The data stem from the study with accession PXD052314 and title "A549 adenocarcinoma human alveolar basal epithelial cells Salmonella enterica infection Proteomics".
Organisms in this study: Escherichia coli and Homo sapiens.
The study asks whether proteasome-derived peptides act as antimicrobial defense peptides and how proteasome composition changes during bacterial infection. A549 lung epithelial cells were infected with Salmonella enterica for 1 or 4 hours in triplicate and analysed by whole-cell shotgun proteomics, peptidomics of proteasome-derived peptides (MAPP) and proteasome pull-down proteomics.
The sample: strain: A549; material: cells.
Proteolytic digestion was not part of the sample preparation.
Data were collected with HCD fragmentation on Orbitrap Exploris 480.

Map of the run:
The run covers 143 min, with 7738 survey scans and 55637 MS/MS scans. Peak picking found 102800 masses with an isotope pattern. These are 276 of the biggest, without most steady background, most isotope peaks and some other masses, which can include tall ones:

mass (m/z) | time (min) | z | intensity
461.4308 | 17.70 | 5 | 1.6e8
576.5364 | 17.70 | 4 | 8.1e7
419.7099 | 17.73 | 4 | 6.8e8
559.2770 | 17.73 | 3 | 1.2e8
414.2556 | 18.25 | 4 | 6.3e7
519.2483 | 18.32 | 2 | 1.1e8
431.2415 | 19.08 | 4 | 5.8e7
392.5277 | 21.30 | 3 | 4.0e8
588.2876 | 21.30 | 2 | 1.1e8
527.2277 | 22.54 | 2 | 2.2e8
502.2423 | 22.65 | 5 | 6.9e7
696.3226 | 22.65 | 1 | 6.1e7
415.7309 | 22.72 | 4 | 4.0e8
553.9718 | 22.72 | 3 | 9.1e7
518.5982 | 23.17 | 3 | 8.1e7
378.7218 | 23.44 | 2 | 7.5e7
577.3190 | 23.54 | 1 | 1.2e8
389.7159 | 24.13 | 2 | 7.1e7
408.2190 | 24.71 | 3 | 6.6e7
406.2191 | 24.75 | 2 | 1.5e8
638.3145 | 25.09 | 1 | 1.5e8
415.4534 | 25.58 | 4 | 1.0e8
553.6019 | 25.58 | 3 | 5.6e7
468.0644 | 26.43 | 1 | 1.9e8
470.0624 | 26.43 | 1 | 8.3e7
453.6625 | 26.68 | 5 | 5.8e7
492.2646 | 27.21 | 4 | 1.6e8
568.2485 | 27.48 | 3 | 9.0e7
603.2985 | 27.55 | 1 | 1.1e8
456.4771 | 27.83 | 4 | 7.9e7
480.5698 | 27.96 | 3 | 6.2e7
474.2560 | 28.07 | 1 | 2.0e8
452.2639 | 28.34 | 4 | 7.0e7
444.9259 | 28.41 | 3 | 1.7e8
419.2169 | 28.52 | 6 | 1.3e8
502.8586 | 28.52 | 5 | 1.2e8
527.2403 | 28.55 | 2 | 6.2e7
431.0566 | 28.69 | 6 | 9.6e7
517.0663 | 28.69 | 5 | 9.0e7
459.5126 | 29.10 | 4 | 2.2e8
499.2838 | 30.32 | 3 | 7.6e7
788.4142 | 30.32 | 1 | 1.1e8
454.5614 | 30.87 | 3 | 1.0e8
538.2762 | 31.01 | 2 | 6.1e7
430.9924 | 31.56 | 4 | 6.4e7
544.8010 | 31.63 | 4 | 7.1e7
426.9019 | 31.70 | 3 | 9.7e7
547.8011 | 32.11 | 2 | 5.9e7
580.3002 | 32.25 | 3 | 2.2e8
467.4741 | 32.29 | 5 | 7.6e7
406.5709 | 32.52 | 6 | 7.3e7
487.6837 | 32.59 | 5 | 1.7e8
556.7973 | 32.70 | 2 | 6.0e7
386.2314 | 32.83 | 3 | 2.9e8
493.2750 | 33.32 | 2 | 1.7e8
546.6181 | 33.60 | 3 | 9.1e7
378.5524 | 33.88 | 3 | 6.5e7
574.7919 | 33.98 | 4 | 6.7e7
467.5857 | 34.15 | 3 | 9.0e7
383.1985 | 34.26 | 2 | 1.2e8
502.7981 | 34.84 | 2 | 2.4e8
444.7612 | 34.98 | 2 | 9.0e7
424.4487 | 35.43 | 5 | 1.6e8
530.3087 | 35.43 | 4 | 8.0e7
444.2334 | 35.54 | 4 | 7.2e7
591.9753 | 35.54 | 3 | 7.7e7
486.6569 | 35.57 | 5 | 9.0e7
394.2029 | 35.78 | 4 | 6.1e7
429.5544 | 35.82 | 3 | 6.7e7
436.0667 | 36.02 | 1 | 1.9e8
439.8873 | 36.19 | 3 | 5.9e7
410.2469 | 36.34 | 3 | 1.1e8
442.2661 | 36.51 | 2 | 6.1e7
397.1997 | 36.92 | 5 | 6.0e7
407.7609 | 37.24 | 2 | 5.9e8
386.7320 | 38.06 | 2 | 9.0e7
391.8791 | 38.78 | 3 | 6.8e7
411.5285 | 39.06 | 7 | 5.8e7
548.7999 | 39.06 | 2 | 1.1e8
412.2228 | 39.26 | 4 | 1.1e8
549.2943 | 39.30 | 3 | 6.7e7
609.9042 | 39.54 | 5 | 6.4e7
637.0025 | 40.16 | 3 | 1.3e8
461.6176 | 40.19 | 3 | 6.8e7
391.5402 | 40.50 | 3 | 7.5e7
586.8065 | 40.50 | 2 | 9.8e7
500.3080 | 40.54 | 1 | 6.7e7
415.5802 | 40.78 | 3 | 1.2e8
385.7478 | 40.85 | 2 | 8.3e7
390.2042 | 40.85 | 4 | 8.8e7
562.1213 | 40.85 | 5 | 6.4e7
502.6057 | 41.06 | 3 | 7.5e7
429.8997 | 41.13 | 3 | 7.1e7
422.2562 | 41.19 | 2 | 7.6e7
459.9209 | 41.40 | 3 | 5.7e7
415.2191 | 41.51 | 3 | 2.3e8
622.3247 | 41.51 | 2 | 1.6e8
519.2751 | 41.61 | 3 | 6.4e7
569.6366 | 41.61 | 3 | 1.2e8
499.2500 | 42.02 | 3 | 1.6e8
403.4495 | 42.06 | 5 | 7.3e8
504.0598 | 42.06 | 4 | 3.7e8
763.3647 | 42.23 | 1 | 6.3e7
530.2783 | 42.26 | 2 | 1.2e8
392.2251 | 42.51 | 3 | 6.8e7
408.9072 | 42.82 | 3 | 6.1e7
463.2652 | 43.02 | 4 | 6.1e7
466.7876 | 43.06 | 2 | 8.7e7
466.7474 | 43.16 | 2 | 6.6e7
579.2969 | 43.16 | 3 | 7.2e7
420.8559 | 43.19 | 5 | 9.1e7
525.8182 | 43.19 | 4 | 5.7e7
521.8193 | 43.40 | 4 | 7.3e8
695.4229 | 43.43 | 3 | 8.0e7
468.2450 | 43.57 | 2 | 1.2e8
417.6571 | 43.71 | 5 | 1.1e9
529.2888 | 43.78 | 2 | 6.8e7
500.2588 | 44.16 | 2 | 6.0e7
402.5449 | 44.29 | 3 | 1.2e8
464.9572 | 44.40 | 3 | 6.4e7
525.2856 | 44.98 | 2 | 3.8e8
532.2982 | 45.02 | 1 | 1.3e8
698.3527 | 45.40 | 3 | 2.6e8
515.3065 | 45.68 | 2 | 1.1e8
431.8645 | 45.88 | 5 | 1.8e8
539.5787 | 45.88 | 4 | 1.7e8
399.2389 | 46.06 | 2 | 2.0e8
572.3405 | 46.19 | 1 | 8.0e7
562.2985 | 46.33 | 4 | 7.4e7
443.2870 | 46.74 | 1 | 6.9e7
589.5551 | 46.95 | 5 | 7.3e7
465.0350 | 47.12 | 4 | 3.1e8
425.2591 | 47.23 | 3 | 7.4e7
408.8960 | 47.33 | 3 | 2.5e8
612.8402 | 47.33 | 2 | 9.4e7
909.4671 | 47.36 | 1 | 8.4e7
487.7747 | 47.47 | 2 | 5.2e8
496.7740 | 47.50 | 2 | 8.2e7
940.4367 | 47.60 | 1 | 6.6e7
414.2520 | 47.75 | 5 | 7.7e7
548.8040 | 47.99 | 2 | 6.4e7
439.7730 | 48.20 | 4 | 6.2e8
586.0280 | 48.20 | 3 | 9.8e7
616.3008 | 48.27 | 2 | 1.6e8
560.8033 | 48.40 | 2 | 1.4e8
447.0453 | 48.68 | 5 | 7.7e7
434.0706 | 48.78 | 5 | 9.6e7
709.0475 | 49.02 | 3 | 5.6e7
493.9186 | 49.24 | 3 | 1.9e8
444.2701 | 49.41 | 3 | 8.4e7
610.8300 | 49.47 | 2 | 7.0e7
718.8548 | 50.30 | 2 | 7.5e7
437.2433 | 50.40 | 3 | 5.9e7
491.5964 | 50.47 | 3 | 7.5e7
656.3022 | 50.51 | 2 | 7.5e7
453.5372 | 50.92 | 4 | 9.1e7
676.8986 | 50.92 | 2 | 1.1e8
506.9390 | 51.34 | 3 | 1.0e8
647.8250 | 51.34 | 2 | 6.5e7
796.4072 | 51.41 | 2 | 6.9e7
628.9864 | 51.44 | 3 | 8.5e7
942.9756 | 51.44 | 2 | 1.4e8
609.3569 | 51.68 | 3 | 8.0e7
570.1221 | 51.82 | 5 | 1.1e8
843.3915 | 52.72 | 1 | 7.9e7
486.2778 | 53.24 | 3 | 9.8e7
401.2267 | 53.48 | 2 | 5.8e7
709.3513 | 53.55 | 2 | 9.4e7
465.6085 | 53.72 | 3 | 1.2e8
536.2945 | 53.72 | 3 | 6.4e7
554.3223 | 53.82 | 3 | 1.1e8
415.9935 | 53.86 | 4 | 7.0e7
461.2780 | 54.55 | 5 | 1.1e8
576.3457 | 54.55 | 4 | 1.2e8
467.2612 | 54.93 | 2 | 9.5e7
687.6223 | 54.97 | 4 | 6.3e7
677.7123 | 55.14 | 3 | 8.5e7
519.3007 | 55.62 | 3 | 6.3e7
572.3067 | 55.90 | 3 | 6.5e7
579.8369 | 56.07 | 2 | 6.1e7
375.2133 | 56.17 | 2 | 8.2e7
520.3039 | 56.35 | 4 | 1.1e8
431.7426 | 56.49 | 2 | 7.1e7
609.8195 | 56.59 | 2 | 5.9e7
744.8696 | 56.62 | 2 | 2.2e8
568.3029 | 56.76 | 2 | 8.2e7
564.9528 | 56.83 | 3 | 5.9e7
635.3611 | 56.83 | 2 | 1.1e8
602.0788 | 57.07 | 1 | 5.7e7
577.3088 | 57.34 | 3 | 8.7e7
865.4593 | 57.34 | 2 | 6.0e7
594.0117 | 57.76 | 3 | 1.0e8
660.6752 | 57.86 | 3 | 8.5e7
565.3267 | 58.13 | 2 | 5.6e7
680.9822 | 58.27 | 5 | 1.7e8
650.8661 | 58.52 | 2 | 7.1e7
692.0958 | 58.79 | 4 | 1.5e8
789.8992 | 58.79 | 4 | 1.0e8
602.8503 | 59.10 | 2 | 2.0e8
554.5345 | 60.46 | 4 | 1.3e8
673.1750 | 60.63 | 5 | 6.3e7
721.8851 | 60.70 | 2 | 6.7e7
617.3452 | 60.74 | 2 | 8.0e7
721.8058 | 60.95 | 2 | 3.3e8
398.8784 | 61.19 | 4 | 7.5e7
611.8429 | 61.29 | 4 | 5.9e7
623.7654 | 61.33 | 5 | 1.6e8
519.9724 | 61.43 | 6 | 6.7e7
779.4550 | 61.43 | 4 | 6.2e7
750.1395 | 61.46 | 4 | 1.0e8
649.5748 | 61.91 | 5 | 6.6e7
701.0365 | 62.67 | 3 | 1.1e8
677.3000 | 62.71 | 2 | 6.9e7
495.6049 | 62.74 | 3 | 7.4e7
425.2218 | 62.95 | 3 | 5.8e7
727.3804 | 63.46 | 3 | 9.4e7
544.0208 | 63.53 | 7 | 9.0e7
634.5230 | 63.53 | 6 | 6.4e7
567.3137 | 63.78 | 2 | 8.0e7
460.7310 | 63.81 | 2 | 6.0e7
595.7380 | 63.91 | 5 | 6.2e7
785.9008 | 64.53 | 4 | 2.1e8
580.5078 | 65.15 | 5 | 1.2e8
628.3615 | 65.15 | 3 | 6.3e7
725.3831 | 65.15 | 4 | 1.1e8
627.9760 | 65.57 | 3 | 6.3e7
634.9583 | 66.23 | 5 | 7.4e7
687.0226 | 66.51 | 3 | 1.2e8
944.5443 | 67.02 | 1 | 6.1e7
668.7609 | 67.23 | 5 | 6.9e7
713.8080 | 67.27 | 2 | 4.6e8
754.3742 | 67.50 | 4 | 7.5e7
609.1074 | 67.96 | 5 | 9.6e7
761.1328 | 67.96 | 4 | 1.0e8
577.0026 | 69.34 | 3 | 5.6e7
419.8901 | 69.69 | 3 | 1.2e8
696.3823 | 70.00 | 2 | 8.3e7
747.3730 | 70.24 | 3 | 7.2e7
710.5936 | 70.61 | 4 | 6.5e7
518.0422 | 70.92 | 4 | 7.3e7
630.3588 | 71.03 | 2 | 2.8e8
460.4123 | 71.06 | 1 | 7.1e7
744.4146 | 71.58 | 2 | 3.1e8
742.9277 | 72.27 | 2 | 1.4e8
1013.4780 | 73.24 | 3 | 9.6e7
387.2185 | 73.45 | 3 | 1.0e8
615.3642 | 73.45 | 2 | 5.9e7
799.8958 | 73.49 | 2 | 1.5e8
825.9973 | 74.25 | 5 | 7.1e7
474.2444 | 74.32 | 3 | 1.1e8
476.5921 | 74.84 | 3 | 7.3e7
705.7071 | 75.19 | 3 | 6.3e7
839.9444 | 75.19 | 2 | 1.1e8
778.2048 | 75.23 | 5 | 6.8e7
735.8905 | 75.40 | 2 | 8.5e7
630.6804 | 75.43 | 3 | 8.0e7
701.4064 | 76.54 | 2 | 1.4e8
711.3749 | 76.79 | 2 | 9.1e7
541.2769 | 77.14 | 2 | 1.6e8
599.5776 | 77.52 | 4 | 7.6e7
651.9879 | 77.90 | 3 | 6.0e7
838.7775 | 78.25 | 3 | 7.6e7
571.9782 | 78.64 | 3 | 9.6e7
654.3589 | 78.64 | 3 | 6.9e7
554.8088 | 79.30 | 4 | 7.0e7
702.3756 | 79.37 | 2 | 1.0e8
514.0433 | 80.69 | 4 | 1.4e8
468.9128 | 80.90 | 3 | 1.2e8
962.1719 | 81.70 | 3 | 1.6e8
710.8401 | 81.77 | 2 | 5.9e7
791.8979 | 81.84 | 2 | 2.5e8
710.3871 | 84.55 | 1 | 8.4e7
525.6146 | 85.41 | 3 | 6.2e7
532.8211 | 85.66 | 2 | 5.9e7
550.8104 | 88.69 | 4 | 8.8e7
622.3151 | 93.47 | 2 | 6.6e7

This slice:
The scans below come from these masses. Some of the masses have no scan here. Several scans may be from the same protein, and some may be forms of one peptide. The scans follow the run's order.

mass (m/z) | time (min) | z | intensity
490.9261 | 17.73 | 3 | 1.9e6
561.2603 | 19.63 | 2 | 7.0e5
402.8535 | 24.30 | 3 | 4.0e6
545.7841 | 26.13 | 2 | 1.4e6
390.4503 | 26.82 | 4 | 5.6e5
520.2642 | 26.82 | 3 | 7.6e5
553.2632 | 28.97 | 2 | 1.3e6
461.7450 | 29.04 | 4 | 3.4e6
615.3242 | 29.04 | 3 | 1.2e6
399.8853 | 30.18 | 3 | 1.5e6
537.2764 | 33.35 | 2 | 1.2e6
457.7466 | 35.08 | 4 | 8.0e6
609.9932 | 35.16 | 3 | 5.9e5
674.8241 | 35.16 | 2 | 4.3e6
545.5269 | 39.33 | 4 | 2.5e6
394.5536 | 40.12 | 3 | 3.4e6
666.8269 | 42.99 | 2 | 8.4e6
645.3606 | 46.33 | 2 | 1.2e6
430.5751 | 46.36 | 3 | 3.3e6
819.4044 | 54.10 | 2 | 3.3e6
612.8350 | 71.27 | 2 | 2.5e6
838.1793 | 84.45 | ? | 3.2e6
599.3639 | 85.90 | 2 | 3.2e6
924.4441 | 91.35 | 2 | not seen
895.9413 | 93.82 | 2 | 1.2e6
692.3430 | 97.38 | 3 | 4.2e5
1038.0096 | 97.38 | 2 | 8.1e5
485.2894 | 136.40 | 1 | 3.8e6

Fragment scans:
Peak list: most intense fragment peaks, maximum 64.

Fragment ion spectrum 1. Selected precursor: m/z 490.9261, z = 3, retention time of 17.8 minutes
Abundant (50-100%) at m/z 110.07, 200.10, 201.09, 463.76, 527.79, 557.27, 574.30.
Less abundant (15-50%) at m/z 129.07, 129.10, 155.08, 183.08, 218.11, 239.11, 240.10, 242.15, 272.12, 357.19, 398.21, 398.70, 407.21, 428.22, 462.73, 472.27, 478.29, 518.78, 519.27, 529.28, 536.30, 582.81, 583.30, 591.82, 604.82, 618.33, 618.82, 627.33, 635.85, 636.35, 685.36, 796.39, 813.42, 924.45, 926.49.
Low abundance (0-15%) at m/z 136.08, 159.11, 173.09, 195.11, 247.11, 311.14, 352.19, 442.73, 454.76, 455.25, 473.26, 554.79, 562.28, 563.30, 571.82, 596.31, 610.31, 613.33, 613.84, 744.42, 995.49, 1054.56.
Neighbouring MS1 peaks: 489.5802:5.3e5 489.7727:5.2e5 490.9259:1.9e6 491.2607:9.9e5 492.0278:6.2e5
ID: RAEAEKQLQQAQA
Chance of being right: 0.99
Source protein: Flap endonuclease 1 (FEN1, P39748)
Explained peaks:
218.11  y2
357.19  b3
428.22  b4
557.27  b5
685.36  b6
813.42  b7
407.21  b7^2
463.76  b8^2
1054.56  b9
527.79  b9^2
591.82  b10^2
627.33  b11^2
200.10  y2-H2O
201.09  y2-NH3
272.12  y3-NH3
796.39  b7-NH3
398.21  b7-H2O^2
398.70  b7-NH3^2
454.76  b8-H2O^2
455.25  b8-NH3^2
518.78  b9-H2O^2
519.27  b9-NH3^2
582.81  b10-H2O^2
583.30  b10-NH3^2
618.33  b11-H2O^2
618.82  b11-NH3^2
529.28  a5
242.15  internal QL

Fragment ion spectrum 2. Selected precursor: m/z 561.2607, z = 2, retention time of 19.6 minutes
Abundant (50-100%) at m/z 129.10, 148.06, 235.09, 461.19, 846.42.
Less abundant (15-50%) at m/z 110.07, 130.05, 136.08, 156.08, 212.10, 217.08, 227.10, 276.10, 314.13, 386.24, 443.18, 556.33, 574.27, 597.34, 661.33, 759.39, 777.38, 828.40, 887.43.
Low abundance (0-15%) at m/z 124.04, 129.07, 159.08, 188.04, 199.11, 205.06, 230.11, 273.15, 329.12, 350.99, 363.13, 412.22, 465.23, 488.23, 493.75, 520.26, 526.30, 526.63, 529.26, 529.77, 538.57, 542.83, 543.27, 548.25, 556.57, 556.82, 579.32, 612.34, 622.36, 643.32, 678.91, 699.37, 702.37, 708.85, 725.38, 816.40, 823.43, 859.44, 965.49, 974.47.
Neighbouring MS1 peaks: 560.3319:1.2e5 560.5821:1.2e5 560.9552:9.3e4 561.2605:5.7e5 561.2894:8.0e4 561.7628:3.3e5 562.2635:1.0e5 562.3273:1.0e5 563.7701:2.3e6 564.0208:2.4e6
ID: AGM(ox)SGKLPESE
Chance of being right: 0.99
Source protein: Fatty acid synthase (FASN, P49327)
Explained peaks:
148.06  y1
235.09  y2
461.19  y4
574.27  y5
702.37  y6
759.39  y7
846.42  y8
129.07  b2
276.10  b3
363.13  b4
548.25  b6
661.33  b7
887.43  b9
974.47  b10
130.05  y1-H2O
217.08  y2-H2O
443.18  y4-H2O
828.40  y8-H2O
488.23  y9-H2O^2
212.10  b3-CH4SO
597.34  b7-CH4SO
643.32  b7-H2O
823.43  b9-CH4SO
199.11  internal PE-CO
205.06  internal GM(ox)
227.10  internal PE
273.15  internal SGK
314.13  internal PES
386.24  internal SGKL

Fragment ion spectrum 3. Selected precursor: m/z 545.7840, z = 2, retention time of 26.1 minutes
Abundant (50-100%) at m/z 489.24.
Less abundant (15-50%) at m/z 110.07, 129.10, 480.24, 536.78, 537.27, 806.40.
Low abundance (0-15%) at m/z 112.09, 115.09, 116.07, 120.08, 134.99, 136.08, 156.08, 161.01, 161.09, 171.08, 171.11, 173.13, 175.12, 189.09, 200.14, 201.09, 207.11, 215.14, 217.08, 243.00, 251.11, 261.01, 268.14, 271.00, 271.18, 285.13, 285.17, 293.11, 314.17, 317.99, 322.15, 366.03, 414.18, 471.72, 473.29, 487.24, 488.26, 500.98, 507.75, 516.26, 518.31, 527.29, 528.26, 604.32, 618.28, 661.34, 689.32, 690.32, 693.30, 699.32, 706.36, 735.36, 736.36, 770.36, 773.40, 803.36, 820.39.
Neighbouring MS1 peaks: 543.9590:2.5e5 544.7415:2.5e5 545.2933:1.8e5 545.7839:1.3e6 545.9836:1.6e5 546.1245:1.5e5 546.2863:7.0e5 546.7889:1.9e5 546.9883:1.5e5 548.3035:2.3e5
ID: QRAMMANRL
Chance of being right: 0.99
Source protein: Fatty acid synthase (FASN, P49327)
Explained peaks:
604.32  y5
735.36  y6
806.40  y7
285.17  b2
487.24  b4
618.28  b5
689.32  b6
803.36  b7
480.24  b8^2
271.18  y2-NH3
268.14  b2-NH3
471.72  b8-NH3^2
536.78  prec-H2O^2
537.27  prec-NH3^2
112.09  imm(R-NH3)

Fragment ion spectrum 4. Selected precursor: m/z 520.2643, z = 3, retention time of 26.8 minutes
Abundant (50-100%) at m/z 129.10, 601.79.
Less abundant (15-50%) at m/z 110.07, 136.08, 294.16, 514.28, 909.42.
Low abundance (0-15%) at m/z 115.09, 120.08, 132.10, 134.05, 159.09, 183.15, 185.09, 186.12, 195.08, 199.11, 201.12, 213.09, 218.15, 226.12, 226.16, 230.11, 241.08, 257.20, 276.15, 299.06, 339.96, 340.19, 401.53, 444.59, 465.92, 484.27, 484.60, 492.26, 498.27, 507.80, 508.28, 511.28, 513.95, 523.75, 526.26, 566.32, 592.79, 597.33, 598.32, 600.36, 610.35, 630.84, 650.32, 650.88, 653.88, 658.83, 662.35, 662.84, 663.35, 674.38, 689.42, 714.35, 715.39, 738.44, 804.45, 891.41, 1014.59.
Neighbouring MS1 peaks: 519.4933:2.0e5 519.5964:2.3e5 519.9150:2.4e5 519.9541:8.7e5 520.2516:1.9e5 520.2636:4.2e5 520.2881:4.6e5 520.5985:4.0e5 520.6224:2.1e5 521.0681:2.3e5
ID: GVHPKQAHTMDPQL
Chance of being right: 0.90
Source protein: Fatty acid synthase (FASN, P49327)
Explained peaks:
132.10  y1
294.16  b3
601.79  b11^2
650.32  b12^2
714.35  b13^2
340.19  y3-NH3
276.15  b3-H2O
592.79  b11-H2O^2
129.10  a2
110.07  imm(H)

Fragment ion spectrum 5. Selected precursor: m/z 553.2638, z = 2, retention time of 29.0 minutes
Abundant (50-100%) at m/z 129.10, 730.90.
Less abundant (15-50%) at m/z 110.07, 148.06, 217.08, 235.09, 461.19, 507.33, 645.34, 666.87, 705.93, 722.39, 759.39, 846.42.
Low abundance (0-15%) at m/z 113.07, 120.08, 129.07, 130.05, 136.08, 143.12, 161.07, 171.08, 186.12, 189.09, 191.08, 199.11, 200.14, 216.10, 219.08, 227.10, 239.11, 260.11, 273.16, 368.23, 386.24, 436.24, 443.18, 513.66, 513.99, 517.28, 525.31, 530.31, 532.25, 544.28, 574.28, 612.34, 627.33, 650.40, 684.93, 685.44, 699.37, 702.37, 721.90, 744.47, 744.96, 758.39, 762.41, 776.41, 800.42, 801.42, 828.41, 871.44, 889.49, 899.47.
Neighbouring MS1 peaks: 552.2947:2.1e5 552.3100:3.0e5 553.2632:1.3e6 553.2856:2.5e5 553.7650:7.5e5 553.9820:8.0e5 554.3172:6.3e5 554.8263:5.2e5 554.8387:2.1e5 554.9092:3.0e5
Relative to scan 2, this peptide measures about 15.99 Da lighter. The peaks in common include scan 2's b2, y1, y2, y4, y5, y6, y7 and y8. Shifted by that mass: that scan's b3 to 260.11, b6 to 532.25, b7 to 645.34, b9 to 871.44.
ID: AGMSGKLPESE
Chance of being right: 0.99
Source protein: Fatty acid synthase (FASN, P49327)
Explained peaks:
148.06  y1
235.09  y2
461.19  y4
574.28  y5
702.37  y6
759.39  y7
846.42  y8
129.07  b2
260.11  b3
532.25  b6
645.34  b7
871.44  b9
130.05  y1-H2O
217.08  y2-H2O
443.18  y4-H2O
828.41  y8-H2O
627.33  b7-H2O
273.16  internal SGK
386.24  internal SGKL

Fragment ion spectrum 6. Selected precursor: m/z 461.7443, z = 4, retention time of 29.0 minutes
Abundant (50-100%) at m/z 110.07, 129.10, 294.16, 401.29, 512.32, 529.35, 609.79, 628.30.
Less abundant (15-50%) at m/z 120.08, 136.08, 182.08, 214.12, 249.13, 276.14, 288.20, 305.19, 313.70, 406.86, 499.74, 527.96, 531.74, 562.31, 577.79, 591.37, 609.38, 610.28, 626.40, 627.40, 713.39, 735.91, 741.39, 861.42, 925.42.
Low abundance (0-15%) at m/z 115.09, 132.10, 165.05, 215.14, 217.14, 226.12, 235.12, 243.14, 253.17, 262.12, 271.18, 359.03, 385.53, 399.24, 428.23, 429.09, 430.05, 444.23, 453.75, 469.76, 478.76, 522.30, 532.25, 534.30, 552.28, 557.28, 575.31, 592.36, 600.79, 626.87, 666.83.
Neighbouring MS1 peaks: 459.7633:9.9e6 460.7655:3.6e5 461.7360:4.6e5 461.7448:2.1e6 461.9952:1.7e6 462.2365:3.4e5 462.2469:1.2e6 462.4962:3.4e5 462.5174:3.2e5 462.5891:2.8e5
ID: GVHPKQAHTM(ox)DPQLRL
Chance of being right: 0.99
Source protein: Fatty acid synthase (FASN, P49327)
Explained peaks:
132.10  y1
288.20  y2
401.29  y3
529.35  y4
626.40  y5
313.70  y5^2
294.16  b3
428.23  b8^2
478.76  b9^2
552.28  b10^2
609.79  b11^2
406.86  b11^3
271.18  y2-NH3
512.32  y4-NH3
609.38  y5-NH3
305.19  y5-NH3^2
276.14  b3-H2O
469.76  b9-H2O^2
600.79  b11-H2O^2
129.10  a2
226.12  internal PQ
235.12  internal HP
562.31  internal PKQAH
110.07  imm(H)

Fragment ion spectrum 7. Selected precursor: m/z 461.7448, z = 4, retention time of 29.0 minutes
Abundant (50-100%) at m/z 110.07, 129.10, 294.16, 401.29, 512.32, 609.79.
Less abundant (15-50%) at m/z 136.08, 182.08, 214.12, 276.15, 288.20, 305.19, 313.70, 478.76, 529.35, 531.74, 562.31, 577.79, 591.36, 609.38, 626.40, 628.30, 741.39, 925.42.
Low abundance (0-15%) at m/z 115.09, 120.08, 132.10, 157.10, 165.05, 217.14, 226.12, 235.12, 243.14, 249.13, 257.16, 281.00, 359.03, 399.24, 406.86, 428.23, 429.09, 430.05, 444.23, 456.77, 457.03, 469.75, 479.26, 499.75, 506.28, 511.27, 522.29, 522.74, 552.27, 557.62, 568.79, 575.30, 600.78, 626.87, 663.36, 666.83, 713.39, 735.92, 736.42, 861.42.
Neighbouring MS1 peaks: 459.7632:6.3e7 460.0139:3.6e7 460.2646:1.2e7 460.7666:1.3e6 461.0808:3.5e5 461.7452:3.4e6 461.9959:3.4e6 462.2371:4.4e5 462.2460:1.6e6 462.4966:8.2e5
Same precursor as scan 6 and at about the same time. Recurring here: scan 6's b11^2, b11^3, y1, y2, y3, y4, y5 and y5^2.
ID: GVHPKQAHTM(ox)DPQLRL
Chance of being right: 0.99
Source protein: Fatty acid synthase (FASN, P49327)
Explained peaks:
132.10  y1
288.20  y2
401.29  y3
529.35  y4
626.40  y5
313.70  y5^2
157.10  b2
294.16  b3
428.23  b8^2
478.76  b9^2
552.27  b10^2
609.79  b11^2
406.86  b11^3
512.32  y4-NH3
609.38  y5-NH3
305.19  y5-NH3^2
276.15  b3-H2O
469.75  b9-H2O^2
600.78  b11-H2O^2
129.10  a2
226.12  internal PQ
235.12  internal HP
257.16  internal KQ
562.31  internal PKQAH
663.36  internal PKQAHT
110.07  imm(H)

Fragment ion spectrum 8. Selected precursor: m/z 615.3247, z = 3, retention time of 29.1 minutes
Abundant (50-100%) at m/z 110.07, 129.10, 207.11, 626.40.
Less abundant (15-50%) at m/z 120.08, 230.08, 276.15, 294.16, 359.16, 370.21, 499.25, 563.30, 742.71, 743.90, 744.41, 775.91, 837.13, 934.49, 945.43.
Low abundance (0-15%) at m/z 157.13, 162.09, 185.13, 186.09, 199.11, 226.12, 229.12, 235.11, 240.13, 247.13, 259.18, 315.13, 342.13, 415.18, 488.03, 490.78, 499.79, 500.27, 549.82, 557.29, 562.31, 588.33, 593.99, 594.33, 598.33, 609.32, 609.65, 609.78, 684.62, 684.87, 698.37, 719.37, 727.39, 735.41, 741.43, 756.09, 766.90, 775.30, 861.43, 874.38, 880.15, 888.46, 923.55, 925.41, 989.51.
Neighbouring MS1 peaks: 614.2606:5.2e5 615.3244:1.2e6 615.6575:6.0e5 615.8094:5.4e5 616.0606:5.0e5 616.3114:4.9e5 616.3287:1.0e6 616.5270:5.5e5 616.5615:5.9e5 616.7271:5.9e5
The same neutral mass as scan 7, at another charge and at about the same time. Recurring here: that scan's b3, b11^2 and y5.
ID: GVHPKQAHTM(ox)DPQLRL
Chance of being right: 0.90
Source protein: Fatty acid synthase (FASN, P49327)
Explained peaks:
626.40  y5
741.43  y6
888.46  y7
989.51  y8
775.91  y13^2
563.30  y14^3
294.16  b3
609.78  b11^2
766.90  y13-H2O^2
276.15  b3-H2O
129.10  a2
593.99  prec-CH4SO^3
609.32  prec-H2O^3
609.65  prec-NH3^3
562.31  internal PKQAH
110.07  imm(H)
594.33  prec-CH4SO^3 M+1

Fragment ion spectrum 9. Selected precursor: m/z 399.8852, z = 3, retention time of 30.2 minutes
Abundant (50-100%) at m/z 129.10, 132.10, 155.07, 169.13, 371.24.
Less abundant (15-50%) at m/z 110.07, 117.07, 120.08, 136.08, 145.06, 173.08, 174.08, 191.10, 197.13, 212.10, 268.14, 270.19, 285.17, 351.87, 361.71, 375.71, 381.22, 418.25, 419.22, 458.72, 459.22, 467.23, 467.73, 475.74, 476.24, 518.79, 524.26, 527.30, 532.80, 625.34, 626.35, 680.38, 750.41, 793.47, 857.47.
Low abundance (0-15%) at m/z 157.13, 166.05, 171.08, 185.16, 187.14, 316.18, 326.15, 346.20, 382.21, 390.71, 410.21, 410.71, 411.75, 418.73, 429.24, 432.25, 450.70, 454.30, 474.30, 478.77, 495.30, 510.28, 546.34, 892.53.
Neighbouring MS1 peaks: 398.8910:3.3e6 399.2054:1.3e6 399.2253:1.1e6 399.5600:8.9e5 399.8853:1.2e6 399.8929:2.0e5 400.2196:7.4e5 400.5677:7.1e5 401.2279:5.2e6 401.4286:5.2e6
ID: GSPVLM(ox)RHLTA
Chance of being right: 0.90
Source protein: Flap endonuclease 1 (FEN1, P39748)
Explained peaks:
191.10  y2
857.47  y7
429.24  y7^2
478.77  y8^2
527.30  y9^2
351.87  y9^3
145.06  b2
680.38  y6-CH4SO
793.47  y7-CH4SO
892.53  y8-CH4SO
495.30  y9-CH4SO^2
117.07  a2
110.07  imm(H)

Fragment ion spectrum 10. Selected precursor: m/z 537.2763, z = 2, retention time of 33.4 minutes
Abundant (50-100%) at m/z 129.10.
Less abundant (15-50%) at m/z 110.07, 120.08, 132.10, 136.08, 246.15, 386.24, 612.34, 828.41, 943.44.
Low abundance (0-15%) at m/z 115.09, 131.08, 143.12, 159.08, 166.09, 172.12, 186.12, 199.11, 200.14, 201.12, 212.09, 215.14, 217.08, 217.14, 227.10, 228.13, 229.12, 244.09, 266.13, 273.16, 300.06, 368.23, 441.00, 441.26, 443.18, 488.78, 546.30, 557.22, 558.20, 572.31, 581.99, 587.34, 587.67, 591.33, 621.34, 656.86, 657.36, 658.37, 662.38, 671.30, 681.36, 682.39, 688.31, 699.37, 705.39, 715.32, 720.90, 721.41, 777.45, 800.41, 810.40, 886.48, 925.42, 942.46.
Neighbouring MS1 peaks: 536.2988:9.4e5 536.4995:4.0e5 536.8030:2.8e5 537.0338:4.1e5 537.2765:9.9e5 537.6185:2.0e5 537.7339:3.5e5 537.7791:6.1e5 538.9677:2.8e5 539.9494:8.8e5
ID: SGKLPESENL
Chance of being right: 0.99
Source protein: Fatty acid synthase (FASN, P49327)
Explained peaks:
132.10  y1
246.15  y2
688.31  y6
273.16  b3
386.24  b4
612.34  b6
699.37  b7
828.41  b8
942.46  b9
228.13  y2-H2O
229.12  y2-NH3
671.30  y6-NH3
368.23  b4-H2O
681.36  b7-H2O
810.40  b8-H2O
925.42  b9-NH3
443.18  internal PESE
557.22  internal PESEN

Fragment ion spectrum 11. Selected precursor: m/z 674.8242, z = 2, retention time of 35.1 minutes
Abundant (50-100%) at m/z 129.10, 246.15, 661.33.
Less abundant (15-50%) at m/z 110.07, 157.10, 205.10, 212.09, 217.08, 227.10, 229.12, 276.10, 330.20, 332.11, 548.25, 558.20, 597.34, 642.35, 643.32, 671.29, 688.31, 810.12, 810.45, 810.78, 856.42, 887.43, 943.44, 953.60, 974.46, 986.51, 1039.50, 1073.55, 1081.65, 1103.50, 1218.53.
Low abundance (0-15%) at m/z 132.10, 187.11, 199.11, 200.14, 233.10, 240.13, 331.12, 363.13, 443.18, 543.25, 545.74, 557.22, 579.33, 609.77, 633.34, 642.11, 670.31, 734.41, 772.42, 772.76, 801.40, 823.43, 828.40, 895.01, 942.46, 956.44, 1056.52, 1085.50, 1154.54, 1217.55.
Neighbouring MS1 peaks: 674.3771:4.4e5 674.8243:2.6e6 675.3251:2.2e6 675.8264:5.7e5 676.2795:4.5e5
Compared with scan 2, this peptide measures about 227.13 Da heavier. The peaks in common include that scan's b3, b4, b6, b7, b9 and b10. Shifted by that mass: that scan's y4 to 688.31 (y6 here), y5 to 801.40 (y7 here), y7 to 986.51 (y9 here), y8 to 1073.55 (y10 here).
ID: AGM(ox)SGKLPESENL
Chance of being right: 0.99
Source protein: Fatty acid synthase (FASN, P49327)
Explained peaks:
132.10  y1
246.15  y2
688.31  y6
801.40  y7
986.51  y9
1073.55  y10
276.10  b3
363.13  b4
548.25  b6
661.33  b7
887.43  b9
974.46  b10
1103.50  b11
1217.55  b12
229.12  y2-NH3
670.31  y6-H2O
671.29  y6-NH3
1056.52  y10-NH3
597.34  b7-CH4SO
643.32  b7-H2O
823.43  b9-CH4SO
956.44  b10-H2O
1039.50  b11-CH4SO
1085.50  b11-H2O
543.25  b11-H2O^2
633.34  a7
199.11  internal PE-CO
217.08  internal ES
227.10  internal PE
331.12  internal SEN
443.18  internal PESE
557.22  internal PESEN

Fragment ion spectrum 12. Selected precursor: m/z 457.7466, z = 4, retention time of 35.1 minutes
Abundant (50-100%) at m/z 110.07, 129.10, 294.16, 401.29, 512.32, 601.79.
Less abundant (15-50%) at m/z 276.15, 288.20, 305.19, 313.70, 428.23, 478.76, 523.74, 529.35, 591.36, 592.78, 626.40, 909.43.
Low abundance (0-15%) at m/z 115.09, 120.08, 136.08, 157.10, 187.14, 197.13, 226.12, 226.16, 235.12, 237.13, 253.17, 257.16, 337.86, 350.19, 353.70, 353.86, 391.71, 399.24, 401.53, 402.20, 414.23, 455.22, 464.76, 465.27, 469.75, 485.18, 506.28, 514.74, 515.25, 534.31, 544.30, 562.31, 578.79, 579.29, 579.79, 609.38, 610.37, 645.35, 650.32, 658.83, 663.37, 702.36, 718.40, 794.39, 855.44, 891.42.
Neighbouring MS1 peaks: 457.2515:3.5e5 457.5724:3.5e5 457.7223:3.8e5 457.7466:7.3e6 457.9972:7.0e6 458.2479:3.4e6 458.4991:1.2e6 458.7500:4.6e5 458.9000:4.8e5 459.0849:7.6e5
Against scan 6, this peptide measures about 15.99 Da lighter. Recurring here: scan 6's b3, b8^2, b9^2, y2, y3, y4, y5 and y5^2. Shifted by that mass, divided by the ion's charge: scan 6's b11^2 to 601.79, b11^3 to 401.53.
ID: GVHPKQAHTMDPQLRL
Chance of being right: 0.99
Source protein: Fatty acid synthase (FASN, P49327)
Explained peaks:
288.20  y2
401.29  y3
529.35  y4
626.40  y5
313.70  y5^2
157.10  b2
294.16  b3
718.40  b7
428.23  b8^2
478.76  b9^2
601.79  b11^2
401.53  b11^3
650.32  b12^2
512.32  y4-NH3
609.38  y5-NH3
305.19  y5-NH3^2
276.15  b3-H2O
592.78  b11-H2O^2
129.10  a2
226.12  internal PQ
226.16  internal PK
235.12  internal HP
237.13  internal VH
257.16  internal KQ
485.18  internal HTMD
562.31  internal PKQAH
110.07  imm(H)

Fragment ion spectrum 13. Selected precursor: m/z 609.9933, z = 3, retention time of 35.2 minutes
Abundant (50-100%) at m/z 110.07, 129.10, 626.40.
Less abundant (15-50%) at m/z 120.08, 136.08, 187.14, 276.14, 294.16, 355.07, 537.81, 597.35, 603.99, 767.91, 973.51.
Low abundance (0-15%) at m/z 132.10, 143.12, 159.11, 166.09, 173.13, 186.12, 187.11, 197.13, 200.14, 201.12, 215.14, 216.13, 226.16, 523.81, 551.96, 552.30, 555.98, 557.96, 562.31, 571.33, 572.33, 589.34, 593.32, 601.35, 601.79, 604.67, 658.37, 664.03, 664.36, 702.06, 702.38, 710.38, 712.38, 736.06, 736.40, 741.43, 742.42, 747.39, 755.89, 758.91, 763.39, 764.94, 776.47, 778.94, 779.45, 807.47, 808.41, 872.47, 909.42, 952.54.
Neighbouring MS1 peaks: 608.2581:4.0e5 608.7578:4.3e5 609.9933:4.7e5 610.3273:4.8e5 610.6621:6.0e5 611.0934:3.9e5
Same neutral mass as scan 12, in a different charge state and at about the same time. Shared peaks include that scan's b3, b11^2 and y5.
ID: GVHPKQAHTMDPQLRL
Chance of being right: 0.90
Source protein: Fatty acid synthase (FASN, P49327)
Explained peaks:
132.10  y1
626.40  y5
741.43  y6
872.47  y7
973.51  y8
767.91  y13^2
557.96  y14^3
294.16  b3
601.79  b11^2
710.38  y12-H2O^2
758.91  y13-H2O^2
276.14  b3-H2O
129.10  a2
603.99  prec-H2O^3
226.16  internal PK
562.31  internal PKQAH
110.07  imm(H)

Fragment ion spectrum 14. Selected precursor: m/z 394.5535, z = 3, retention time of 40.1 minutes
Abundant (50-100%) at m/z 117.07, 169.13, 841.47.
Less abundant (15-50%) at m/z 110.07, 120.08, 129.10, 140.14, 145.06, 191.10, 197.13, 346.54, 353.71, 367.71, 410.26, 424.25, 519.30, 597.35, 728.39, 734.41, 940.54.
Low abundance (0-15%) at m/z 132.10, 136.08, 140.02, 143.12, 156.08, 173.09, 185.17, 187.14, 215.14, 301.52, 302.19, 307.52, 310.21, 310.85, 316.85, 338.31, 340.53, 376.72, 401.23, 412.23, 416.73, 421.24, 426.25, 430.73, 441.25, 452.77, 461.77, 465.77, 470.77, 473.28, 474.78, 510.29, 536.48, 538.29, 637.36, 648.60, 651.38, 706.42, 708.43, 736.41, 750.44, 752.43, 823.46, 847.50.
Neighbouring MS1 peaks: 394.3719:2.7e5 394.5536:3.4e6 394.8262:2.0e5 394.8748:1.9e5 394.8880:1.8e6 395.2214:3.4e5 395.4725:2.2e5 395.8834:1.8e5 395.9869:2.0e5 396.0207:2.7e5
Compared with scan 9, the neutral mass is about 16.00 Da lighter. Shared peaks include scan 9's b2 and y2. Shifted by that mass, divided by the ion's charge: that scan's y7 to 841.47, y7^2 to 421.24, y8^2 to 470.77, y9^2 to 519.30, y9^3 to 346.54.
ID: GSPVLMRHLTA
Chance of being right: 0.99
Source protein: Flap endonuclease 1 (FEN1, P39748)
Explained peaks:
191.10  y2
597.35  y5
728.39  y6
841.47  y7
421.24  y7^2
940.54  y8
470.77  y8^2
519.30  y9^2
346.54  y9^3
145.06  b2
173.09  y2-H2O
823.46  y7-H2O
412.23  y7-H2O^2
461.77  y8-H2O^2
510.29  y9-H2O^2
430.73  b8-H2O^2
538.29  b10-NH3^2
117.07  a2
169.13  internal PV-CO
187.14  internal LT-CO
197.13  internal PV
215.14  internal LT
310.21  internal PVL
401.23  internal LMR
441.25  internal PVLM
734.41  internal PVLMRH
110.07  imm(H)

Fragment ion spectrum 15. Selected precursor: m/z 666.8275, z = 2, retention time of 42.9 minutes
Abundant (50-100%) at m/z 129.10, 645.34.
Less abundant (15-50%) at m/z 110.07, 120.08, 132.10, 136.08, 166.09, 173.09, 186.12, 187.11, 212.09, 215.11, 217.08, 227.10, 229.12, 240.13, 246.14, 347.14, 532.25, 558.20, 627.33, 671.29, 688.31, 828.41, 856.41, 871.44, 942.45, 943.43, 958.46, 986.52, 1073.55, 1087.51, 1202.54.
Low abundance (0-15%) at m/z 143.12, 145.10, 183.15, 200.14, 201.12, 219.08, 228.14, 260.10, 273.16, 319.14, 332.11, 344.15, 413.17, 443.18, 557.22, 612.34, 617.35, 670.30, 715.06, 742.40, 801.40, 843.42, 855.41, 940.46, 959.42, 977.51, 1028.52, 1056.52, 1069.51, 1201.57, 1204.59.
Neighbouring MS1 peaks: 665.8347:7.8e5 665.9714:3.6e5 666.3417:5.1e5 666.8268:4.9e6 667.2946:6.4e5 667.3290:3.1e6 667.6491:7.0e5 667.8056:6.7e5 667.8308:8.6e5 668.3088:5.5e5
Against scan 11, this peptide measures about 15.99 Da lighter. Shared peaks include scan 11's y1, y2, y6, y7, y9 and y10. Moved by the same mass: that scan's b3 to 260.10, b4 to 347.14, b6 to 532.25, b7 to 645.34, b9 to 871.44.
ID: AGMSGKLPESENL
Chance of being right: 0.99
Source protein: Fatty acid synthase (FASN, P49327)
Explained peaks:
132.10  y1
246.14  y2
688.31  y6
801.40  y7
986.52  y9
1073.55  y10
1204.59  y11
260.10  b3
347.14  b4
532.25  b6
645.34  b7
742.40  b8
871.44  b9
958.46  b10
1087.51  b11
228.14  y2-H2O
229.12  y2-NH3
670.30  y6-H2O
671.29  y6-NH3
1056.52  y10-NH3
627.33  b7-H2O
940.46  b10-H2O
1069.51  b11-H2O
319.14  a4
617.35  a7
186.12  internal GK
217.08  internal ES
219.08  internal MS
227.10  internal PE
273.16  internal SGK
443.18  internal PESE
557.22  internal PESEN

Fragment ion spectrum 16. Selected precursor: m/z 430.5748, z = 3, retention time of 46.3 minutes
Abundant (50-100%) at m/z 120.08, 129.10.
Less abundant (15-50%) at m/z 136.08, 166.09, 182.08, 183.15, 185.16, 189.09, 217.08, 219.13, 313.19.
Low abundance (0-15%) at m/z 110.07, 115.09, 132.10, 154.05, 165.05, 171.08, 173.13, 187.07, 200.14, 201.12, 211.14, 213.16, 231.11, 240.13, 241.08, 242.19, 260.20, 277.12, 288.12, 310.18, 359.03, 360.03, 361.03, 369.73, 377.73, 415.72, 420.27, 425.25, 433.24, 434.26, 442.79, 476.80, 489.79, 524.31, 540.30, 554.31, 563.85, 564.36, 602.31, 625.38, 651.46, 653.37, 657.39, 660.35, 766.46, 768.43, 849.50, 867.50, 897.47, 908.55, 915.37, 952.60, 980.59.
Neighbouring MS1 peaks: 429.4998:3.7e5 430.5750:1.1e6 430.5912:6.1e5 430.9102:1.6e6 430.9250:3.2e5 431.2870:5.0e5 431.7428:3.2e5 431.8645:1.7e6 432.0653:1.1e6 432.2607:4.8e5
ID: SEAKKLPIQEF
Chance of being right: 0.99
Source protein: Flap endonuclease 1 (FEN1, P39748)
Explained peaks:
166.09  y1
217.08  b2
288.12  b3
657.39  b6
377.73  b7^2
434.26  b8^2
277.12  y2-H2O
489.79  b9-NH3^2
554.31  b10-NH3^2
189.09  a2
120.08  imm(F)

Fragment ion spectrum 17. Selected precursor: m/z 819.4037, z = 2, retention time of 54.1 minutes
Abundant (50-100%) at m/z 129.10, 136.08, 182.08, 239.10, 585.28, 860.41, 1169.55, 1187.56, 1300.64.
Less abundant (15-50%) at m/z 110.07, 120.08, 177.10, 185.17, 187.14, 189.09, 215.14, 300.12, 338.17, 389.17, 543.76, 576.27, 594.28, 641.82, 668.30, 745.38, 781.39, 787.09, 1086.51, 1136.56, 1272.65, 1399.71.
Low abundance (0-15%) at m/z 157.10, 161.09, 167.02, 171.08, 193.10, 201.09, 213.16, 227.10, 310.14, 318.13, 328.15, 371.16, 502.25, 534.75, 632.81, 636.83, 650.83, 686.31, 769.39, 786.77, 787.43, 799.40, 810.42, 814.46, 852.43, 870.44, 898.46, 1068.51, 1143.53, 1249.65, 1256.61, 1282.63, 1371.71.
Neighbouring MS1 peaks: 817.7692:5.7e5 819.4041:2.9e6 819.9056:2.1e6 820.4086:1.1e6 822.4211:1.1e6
ID: TSEALSRDPETLVGY
Chance of being right: 0.99
Source protein: Fatty acid synthase (FASN, P49327)
Explained peaks:
182.08  y1
239.10  y2
338.17  y3
1136.56  y10
1249.65  y11
189.09  b2
318.13  b3
389.17  b4
502.25  b5
745.38  b7
860.41  b8
1086.51  b10
543.76  b10^2
1187.56  b11
594.28  b11^2
1300.64  b12
650.83  b12^2
1399.71  b13
171.08  b2-H2O
300.12  b3-H2O
371.16  b4-H2O
534.75  b10-H2O^2
1169.55  b11-H2O
585.28  b11-H2O^2
1282.63  b12-H2O
641.82  b12-H2O^2
161.09  a2
1272.65  a12
1371.71  a13
129.10  internal VG-CO
157.10  internal VG
185.17  internal LV-CO
187.14  internal TL-CO
201.09  internal EA
213.16  internal LV
215.14  internal TL
227.10  internal PE
310.14  internal PET-H2O
328.15  internal PET
136.08  imm(Y)

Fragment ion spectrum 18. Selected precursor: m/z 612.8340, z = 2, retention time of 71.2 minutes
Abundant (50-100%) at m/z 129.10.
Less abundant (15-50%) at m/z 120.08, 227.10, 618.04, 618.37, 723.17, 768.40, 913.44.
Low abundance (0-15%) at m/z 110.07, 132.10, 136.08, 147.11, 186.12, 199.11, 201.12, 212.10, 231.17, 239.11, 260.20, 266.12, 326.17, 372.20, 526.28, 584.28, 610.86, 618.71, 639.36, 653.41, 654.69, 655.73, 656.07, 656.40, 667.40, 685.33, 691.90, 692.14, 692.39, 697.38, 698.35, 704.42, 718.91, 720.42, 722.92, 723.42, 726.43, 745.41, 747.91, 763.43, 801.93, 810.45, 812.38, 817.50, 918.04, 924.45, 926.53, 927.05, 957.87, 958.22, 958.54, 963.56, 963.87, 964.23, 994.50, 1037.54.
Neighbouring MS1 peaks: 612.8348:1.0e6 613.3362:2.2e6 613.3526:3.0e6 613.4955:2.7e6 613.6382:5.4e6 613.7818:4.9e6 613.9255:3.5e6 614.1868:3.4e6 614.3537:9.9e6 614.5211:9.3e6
ID: HQLFLEPEVL
Chance of being right: 0.99
Source protein: Flap endonuclease 1 (FEN1, P39748)
Explained peaks:
132.10  y1
231.17  y2
266.12  b2
526.28  b4
639.36  b5
768.40  b6
994.50  b8
110.07  imm(H)
120.08  imm(F)

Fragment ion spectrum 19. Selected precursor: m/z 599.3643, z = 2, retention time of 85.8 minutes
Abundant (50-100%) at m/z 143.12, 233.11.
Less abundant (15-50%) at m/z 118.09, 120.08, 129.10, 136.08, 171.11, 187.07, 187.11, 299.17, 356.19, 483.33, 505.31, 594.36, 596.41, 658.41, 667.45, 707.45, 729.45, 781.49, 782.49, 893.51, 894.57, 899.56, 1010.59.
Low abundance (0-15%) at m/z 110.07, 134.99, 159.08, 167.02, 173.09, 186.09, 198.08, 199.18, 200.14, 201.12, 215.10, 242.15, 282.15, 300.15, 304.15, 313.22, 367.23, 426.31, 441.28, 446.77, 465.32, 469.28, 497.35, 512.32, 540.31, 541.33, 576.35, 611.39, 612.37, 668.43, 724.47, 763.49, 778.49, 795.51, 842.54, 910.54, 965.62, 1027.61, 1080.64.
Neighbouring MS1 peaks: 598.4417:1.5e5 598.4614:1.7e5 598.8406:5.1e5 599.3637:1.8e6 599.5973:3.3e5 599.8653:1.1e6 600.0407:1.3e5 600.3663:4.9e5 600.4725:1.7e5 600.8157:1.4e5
ID: GIQGLAKLIADV
Chance of being right: 0.99
Source protein: Flap endonuclease 1 (FEN1, P39748)
Explained peaks:
118.09  y1
233.11  y2
304.15  y3
658.41  y6
729.45  y7
842.54  y8
899.56  y9
1027.61  y10
171.11  b2
299.17  b3
356.19  b4
469.28  b5
540.31  b6
781.49  b8
894.57  b9
965.62  b10
1080.64  b11
215.10  y2-H2O
1010.59  y10-NH3
505.31  y10-H2O^2
282.15  b3-NH3
763.49  b8-H2O
143.12  a2
441.28  a5
512.32  a6
159.08  internal AD-CO
186.09  internal QG
187.07  internal AD
200.14  internal AK
242.15  internal IQ
313.22  internal LAK
426.31  internal LAKL

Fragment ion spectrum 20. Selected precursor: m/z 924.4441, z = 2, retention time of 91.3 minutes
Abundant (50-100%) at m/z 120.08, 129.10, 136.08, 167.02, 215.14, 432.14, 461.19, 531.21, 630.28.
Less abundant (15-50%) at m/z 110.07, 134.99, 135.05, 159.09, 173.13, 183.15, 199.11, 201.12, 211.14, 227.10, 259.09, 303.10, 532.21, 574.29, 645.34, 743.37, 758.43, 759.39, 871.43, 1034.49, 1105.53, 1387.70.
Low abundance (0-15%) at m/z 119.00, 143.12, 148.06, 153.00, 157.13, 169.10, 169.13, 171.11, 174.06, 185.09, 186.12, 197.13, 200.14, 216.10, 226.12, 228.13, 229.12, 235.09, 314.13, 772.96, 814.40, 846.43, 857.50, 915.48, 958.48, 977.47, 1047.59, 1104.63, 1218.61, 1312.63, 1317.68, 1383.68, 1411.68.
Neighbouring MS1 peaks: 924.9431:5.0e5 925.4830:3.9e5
Against scan 5, the neutral mass is about 742.36 Da heavier. Recurring here: that scan's y1, y2, y4, y7 and y8. Moved by the same mass: that scan's b2 to 871.43 (b8 here), b7 to 1387.70 (b13 here).
ID: (ac)-MEEVVIAGMSGKLPESE
Chance of being right: 0.99
Source protein: Fatty acid synthase (FASN, P49327)
Explained peaks:
148.06  y1
235.09  y2
461.19  y4
759.39  y7
846.43  y8
977.47  y9
1034.49  y10
1105.53  y11
1218.61  y12
1317.68  y13
174.06  b1
303.10  b2
432.14  b3
531.21  b4
630.28  b5
743.37  b6
814.40  b7
871.43  b8
1387.70  b13
314.13  internal PES

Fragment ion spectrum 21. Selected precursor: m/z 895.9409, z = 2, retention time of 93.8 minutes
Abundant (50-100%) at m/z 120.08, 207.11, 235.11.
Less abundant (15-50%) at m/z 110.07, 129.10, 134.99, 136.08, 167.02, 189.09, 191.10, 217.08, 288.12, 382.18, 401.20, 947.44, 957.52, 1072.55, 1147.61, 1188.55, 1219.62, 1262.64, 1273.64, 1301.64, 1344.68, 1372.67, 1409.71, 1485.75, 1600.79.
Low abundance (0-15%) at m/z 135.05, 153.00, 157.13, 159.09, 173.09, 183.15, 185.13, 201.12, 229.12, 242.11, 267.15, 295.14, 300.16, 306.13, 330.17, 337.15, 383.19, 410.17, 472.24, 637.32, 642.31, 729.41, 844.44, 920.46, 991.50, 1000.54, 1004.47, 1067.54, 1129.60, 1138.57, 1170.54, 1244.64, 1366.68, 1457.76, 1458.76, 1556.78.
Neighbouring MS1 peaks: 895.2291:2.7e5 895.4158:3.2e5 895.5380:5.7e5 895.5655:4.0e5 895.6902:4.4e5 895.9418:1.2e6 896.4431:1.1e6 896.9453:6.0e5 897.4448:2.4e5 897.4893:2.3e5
ID: SFFFDFRGPSIALDTA
Chance of being right: 0.99
Source protein: Fatty acid synthase (FASN, P49327)
Explained peaks:
191.10  y2
306.13  y3
844.44  y9
1000.54  y10
1147.61  y11
1262.64  y12
1409.71  y13
1556.78  y14
235.11  b2
382.18  b3
947.44  b7
1004.47  b8
1188.55  b10
1301.64  b11
1372.67  b12
1485.75  b13
1600.79  b14
173.09  y2-H2O
288.12  y3-H2O
401.20  y4-H2O
472.24  y5-H2O
1129.60  y11-H2O
1244.64  y12-H2O
1170.54  b10-H2O
642.31  b11-H2O^2
207.11  a2
1273.64  a11
1344.68  a12
1457.76  a13
157.13  internal IA-CO
185.13  internal IA
189.09  internal DT-CO
201.12  internal SI
217.08  internal DT
229.12  internal LD
242.11  internal GPS
267.15  internal FF-CO
295.14  internal FF
300.16  internal ALD
330.17  internal LDT
410.17  internal FFD
120.08  imm(F)
1458.76  a13 M+1

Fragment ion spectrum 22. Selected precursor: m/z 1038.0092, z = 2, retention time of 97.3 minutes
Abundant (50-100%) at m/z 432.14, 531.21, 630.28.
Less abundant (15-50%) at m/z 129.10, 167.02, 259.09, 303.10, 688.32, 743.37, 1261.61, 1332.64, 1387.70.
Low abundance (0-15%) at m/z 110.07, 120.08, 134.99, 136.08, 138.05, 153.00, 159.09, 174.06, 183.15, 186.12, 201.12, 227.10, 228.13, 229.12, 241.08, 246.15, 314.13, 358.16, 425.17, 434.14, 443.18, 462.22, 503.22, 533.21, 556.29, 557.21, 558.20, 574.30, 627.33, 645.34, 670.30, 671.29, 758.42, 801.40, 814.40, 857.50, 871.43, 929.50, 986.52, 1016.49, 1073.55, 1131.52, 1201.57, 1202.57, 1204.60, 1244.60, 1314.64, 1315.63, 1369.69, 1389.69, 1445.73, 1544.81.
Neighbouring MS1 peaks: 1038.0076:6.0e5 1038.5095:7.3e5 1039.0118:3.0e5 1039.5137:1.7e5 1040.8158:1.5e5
Relative to scan 20, this peptide measures about 227.13 Da heavier. Recurring here: that scan's b2, b3, b4, b5, b6, b7, b8 and b13. Moved by the same mass: scan 20's y2 to 462.22 (y4 here), y4 to 688.32 (y6 here), y7 to 986.52 (y9 here), y8 to 1073.55 (y10 here), y9 to 1204.60 (y11 here).
ID: (ac)-MEEVVIAGMSGKLPESENL
Chance of being right: 0.99
Source protein: Fatty acid synthase (FASN, P49327)
Explained peaks:
246.15  y2
462.22  y4
688.32  y6
801.40  y7
929.50  y8
986.52  y9
1073.55  y10
1204.60  y11
1261.61  y12
1332.64  y13
1445.73  y14
1544.81  y15
174.06  b1
303.10  b2
432.14  b3
531.21  b4
630.28  b5
743.37  b6
814.40  b7
871.43  b8
1387.70  b13
228.13  y2-H2O
229.12  y2-NH3
358.16  y3-NH3
670.30  y6-H2O
671.29  y6-NH3
1314.64  y13-H2O
1315.63  y13-NH3
1369.69  b13-H2O
503.22  a4
186.12  internal GK
227.10  internal PE
241.08  internal EE-H2O
259.09  internal EE
314.13  internal PES
443.18  internal PESE

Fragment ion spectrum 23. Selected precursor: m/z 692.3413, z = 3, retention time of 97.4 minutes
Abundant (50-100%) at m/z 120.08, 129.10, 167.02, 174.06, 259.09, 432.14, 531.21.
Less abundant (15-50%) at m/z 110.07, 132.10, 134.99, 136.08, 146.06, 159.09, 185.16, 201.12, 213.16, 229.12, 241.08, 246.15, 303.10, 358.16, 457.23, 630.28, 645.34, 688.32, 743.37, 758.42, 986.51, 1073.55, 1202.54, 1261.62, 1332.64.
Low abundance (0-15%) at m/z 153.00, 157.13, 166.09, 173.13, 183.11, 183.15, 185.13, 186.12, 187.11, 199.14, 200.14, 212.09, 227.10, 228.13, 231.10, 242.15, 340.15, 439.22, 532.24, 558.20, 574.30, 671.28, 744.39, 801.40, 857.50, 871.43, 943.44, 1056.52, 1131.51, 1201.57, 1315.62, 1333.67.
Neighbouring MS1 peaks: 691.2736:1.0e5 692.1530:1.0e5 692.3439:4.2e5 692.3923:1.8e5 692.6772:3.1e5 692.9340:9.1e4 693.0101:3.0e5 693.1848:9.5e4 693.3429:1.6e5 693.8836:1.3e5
Same neutral mass as scan 22, in a different charge state and at about the same time. The peaks in common include that scan's b8, y2, y6, y7, y9, y10, y12 and y13.
ID: (ac)-MEEVVIAGMSGKLPESENL
Chance of being right: 0.99
Source protein: Fatty acid synthase (FASN, P49327)
Explained peaks:
132.10  y1
246.15  y2
688.32  y6
801.40  y7
986.51  y9
1073.55  y10
1261.62  y12
1332.64  y13
174.06  b1
303.10  b2
432.14  b3
531.21  b4
630.28  b5
743.37  b6
871.43  b8
228.13  y2-H2O
229.12  y2-NH3
358.16  y3-NH3
1056.52  y10-NH3
1315.62  y13-NH3
146.06  a1
157.13  internal IA-CO
185.13  internal IA
185.16  internal VI-CO
186.12  internal GK
199.14  internal VV
213.16  internal VI
227.10  internal PE
231.10  internal EE-CO
241.08  internal EE-H2O
242.15  internal IAG
259.09  internal EE
457.23  internal EEVV

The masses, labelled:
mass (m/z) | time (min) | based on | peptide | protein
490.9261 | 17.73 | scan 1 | RAEAEKQLQQAQA | FEN1
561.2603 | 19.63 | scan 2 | AGM(ox)SGKLPESE | FASN
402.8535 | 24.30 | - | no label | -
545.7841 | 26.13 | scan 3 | QRAMMANRL | FASN
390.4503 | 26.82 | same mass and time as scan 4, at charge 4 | GVHPKQAHTMDPQL | FASN
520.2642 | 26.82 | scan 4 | GVHPKQAHTMDPQL | FASN
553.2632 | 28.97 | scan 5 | AGMSGKLPESE | FASN
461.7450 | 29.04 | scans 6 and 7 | GVHPKQAHTM(ox)DPQLRL | FASN
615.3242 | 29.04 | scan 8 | GVHPKQAHTM(ox)DPQLRL | FASN
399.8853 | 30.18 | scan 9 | GSPVLM(ox)RHLTA | FEN1
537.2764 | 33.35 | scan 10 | SGKLPESENL | FASN
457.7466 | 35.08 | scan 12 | GVHPKQAHTMDPQLRL | FASN
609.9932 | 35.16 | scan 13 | GVHPKQAHTMDPQLRL | FASN
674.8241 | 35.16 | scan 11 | AGM(ox)SGKLPESENL | FASN
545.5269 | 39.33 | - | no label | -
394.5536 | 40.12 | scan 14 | GSPVLMRHLTA | FEN1
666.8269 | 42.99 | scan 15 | AGMSGKLPESENL | FASN
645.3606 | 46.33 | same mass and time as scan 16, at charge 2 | SEAKKLPIQEF | FEN1
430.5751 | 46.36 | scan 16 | SEAKKLPIQEF | FEN1
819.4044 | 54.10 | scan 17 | TSEALSRDPETLVGY | FASN
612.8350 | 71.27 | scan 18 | HQLFLEPEVL | FEN1
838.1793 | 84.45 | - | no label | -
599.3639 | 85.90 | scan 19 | GIQGLAKLIADV | FEN1
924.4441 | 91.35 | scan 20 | (ac)-MEEVVIAGMSGKLPESE | FASN
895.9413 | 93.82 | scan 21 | SFFFDFRGPSIALDTA | FASN
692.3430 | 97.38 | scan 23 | (ac)-MEEVVIAGMSGKLPESENL | FASN
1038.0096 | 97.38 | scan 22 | (ac)-MEEVVIAGMSGKLPESENL | FASN
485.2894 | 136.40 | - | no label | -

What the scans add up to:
- Scans 1, 9, 14, 16, 18 and 19: 5 peptides of Flap endonuclease 1 (FEN1, P39748). These scans cover residues 2-13, 104-116, 186-207 and 280-289 of its 380 residues.
- Scans 2, 3, 4, 5, 6, 7, 8, 10, 11, 12, 13, 15, 17, 20, 21, 22 and 23: 10 peptides of Fatty acid synthase (FASN, P49327). These scans cover residues 1-19, 66-81, 116-130 and 136-160 of its 2511 residues.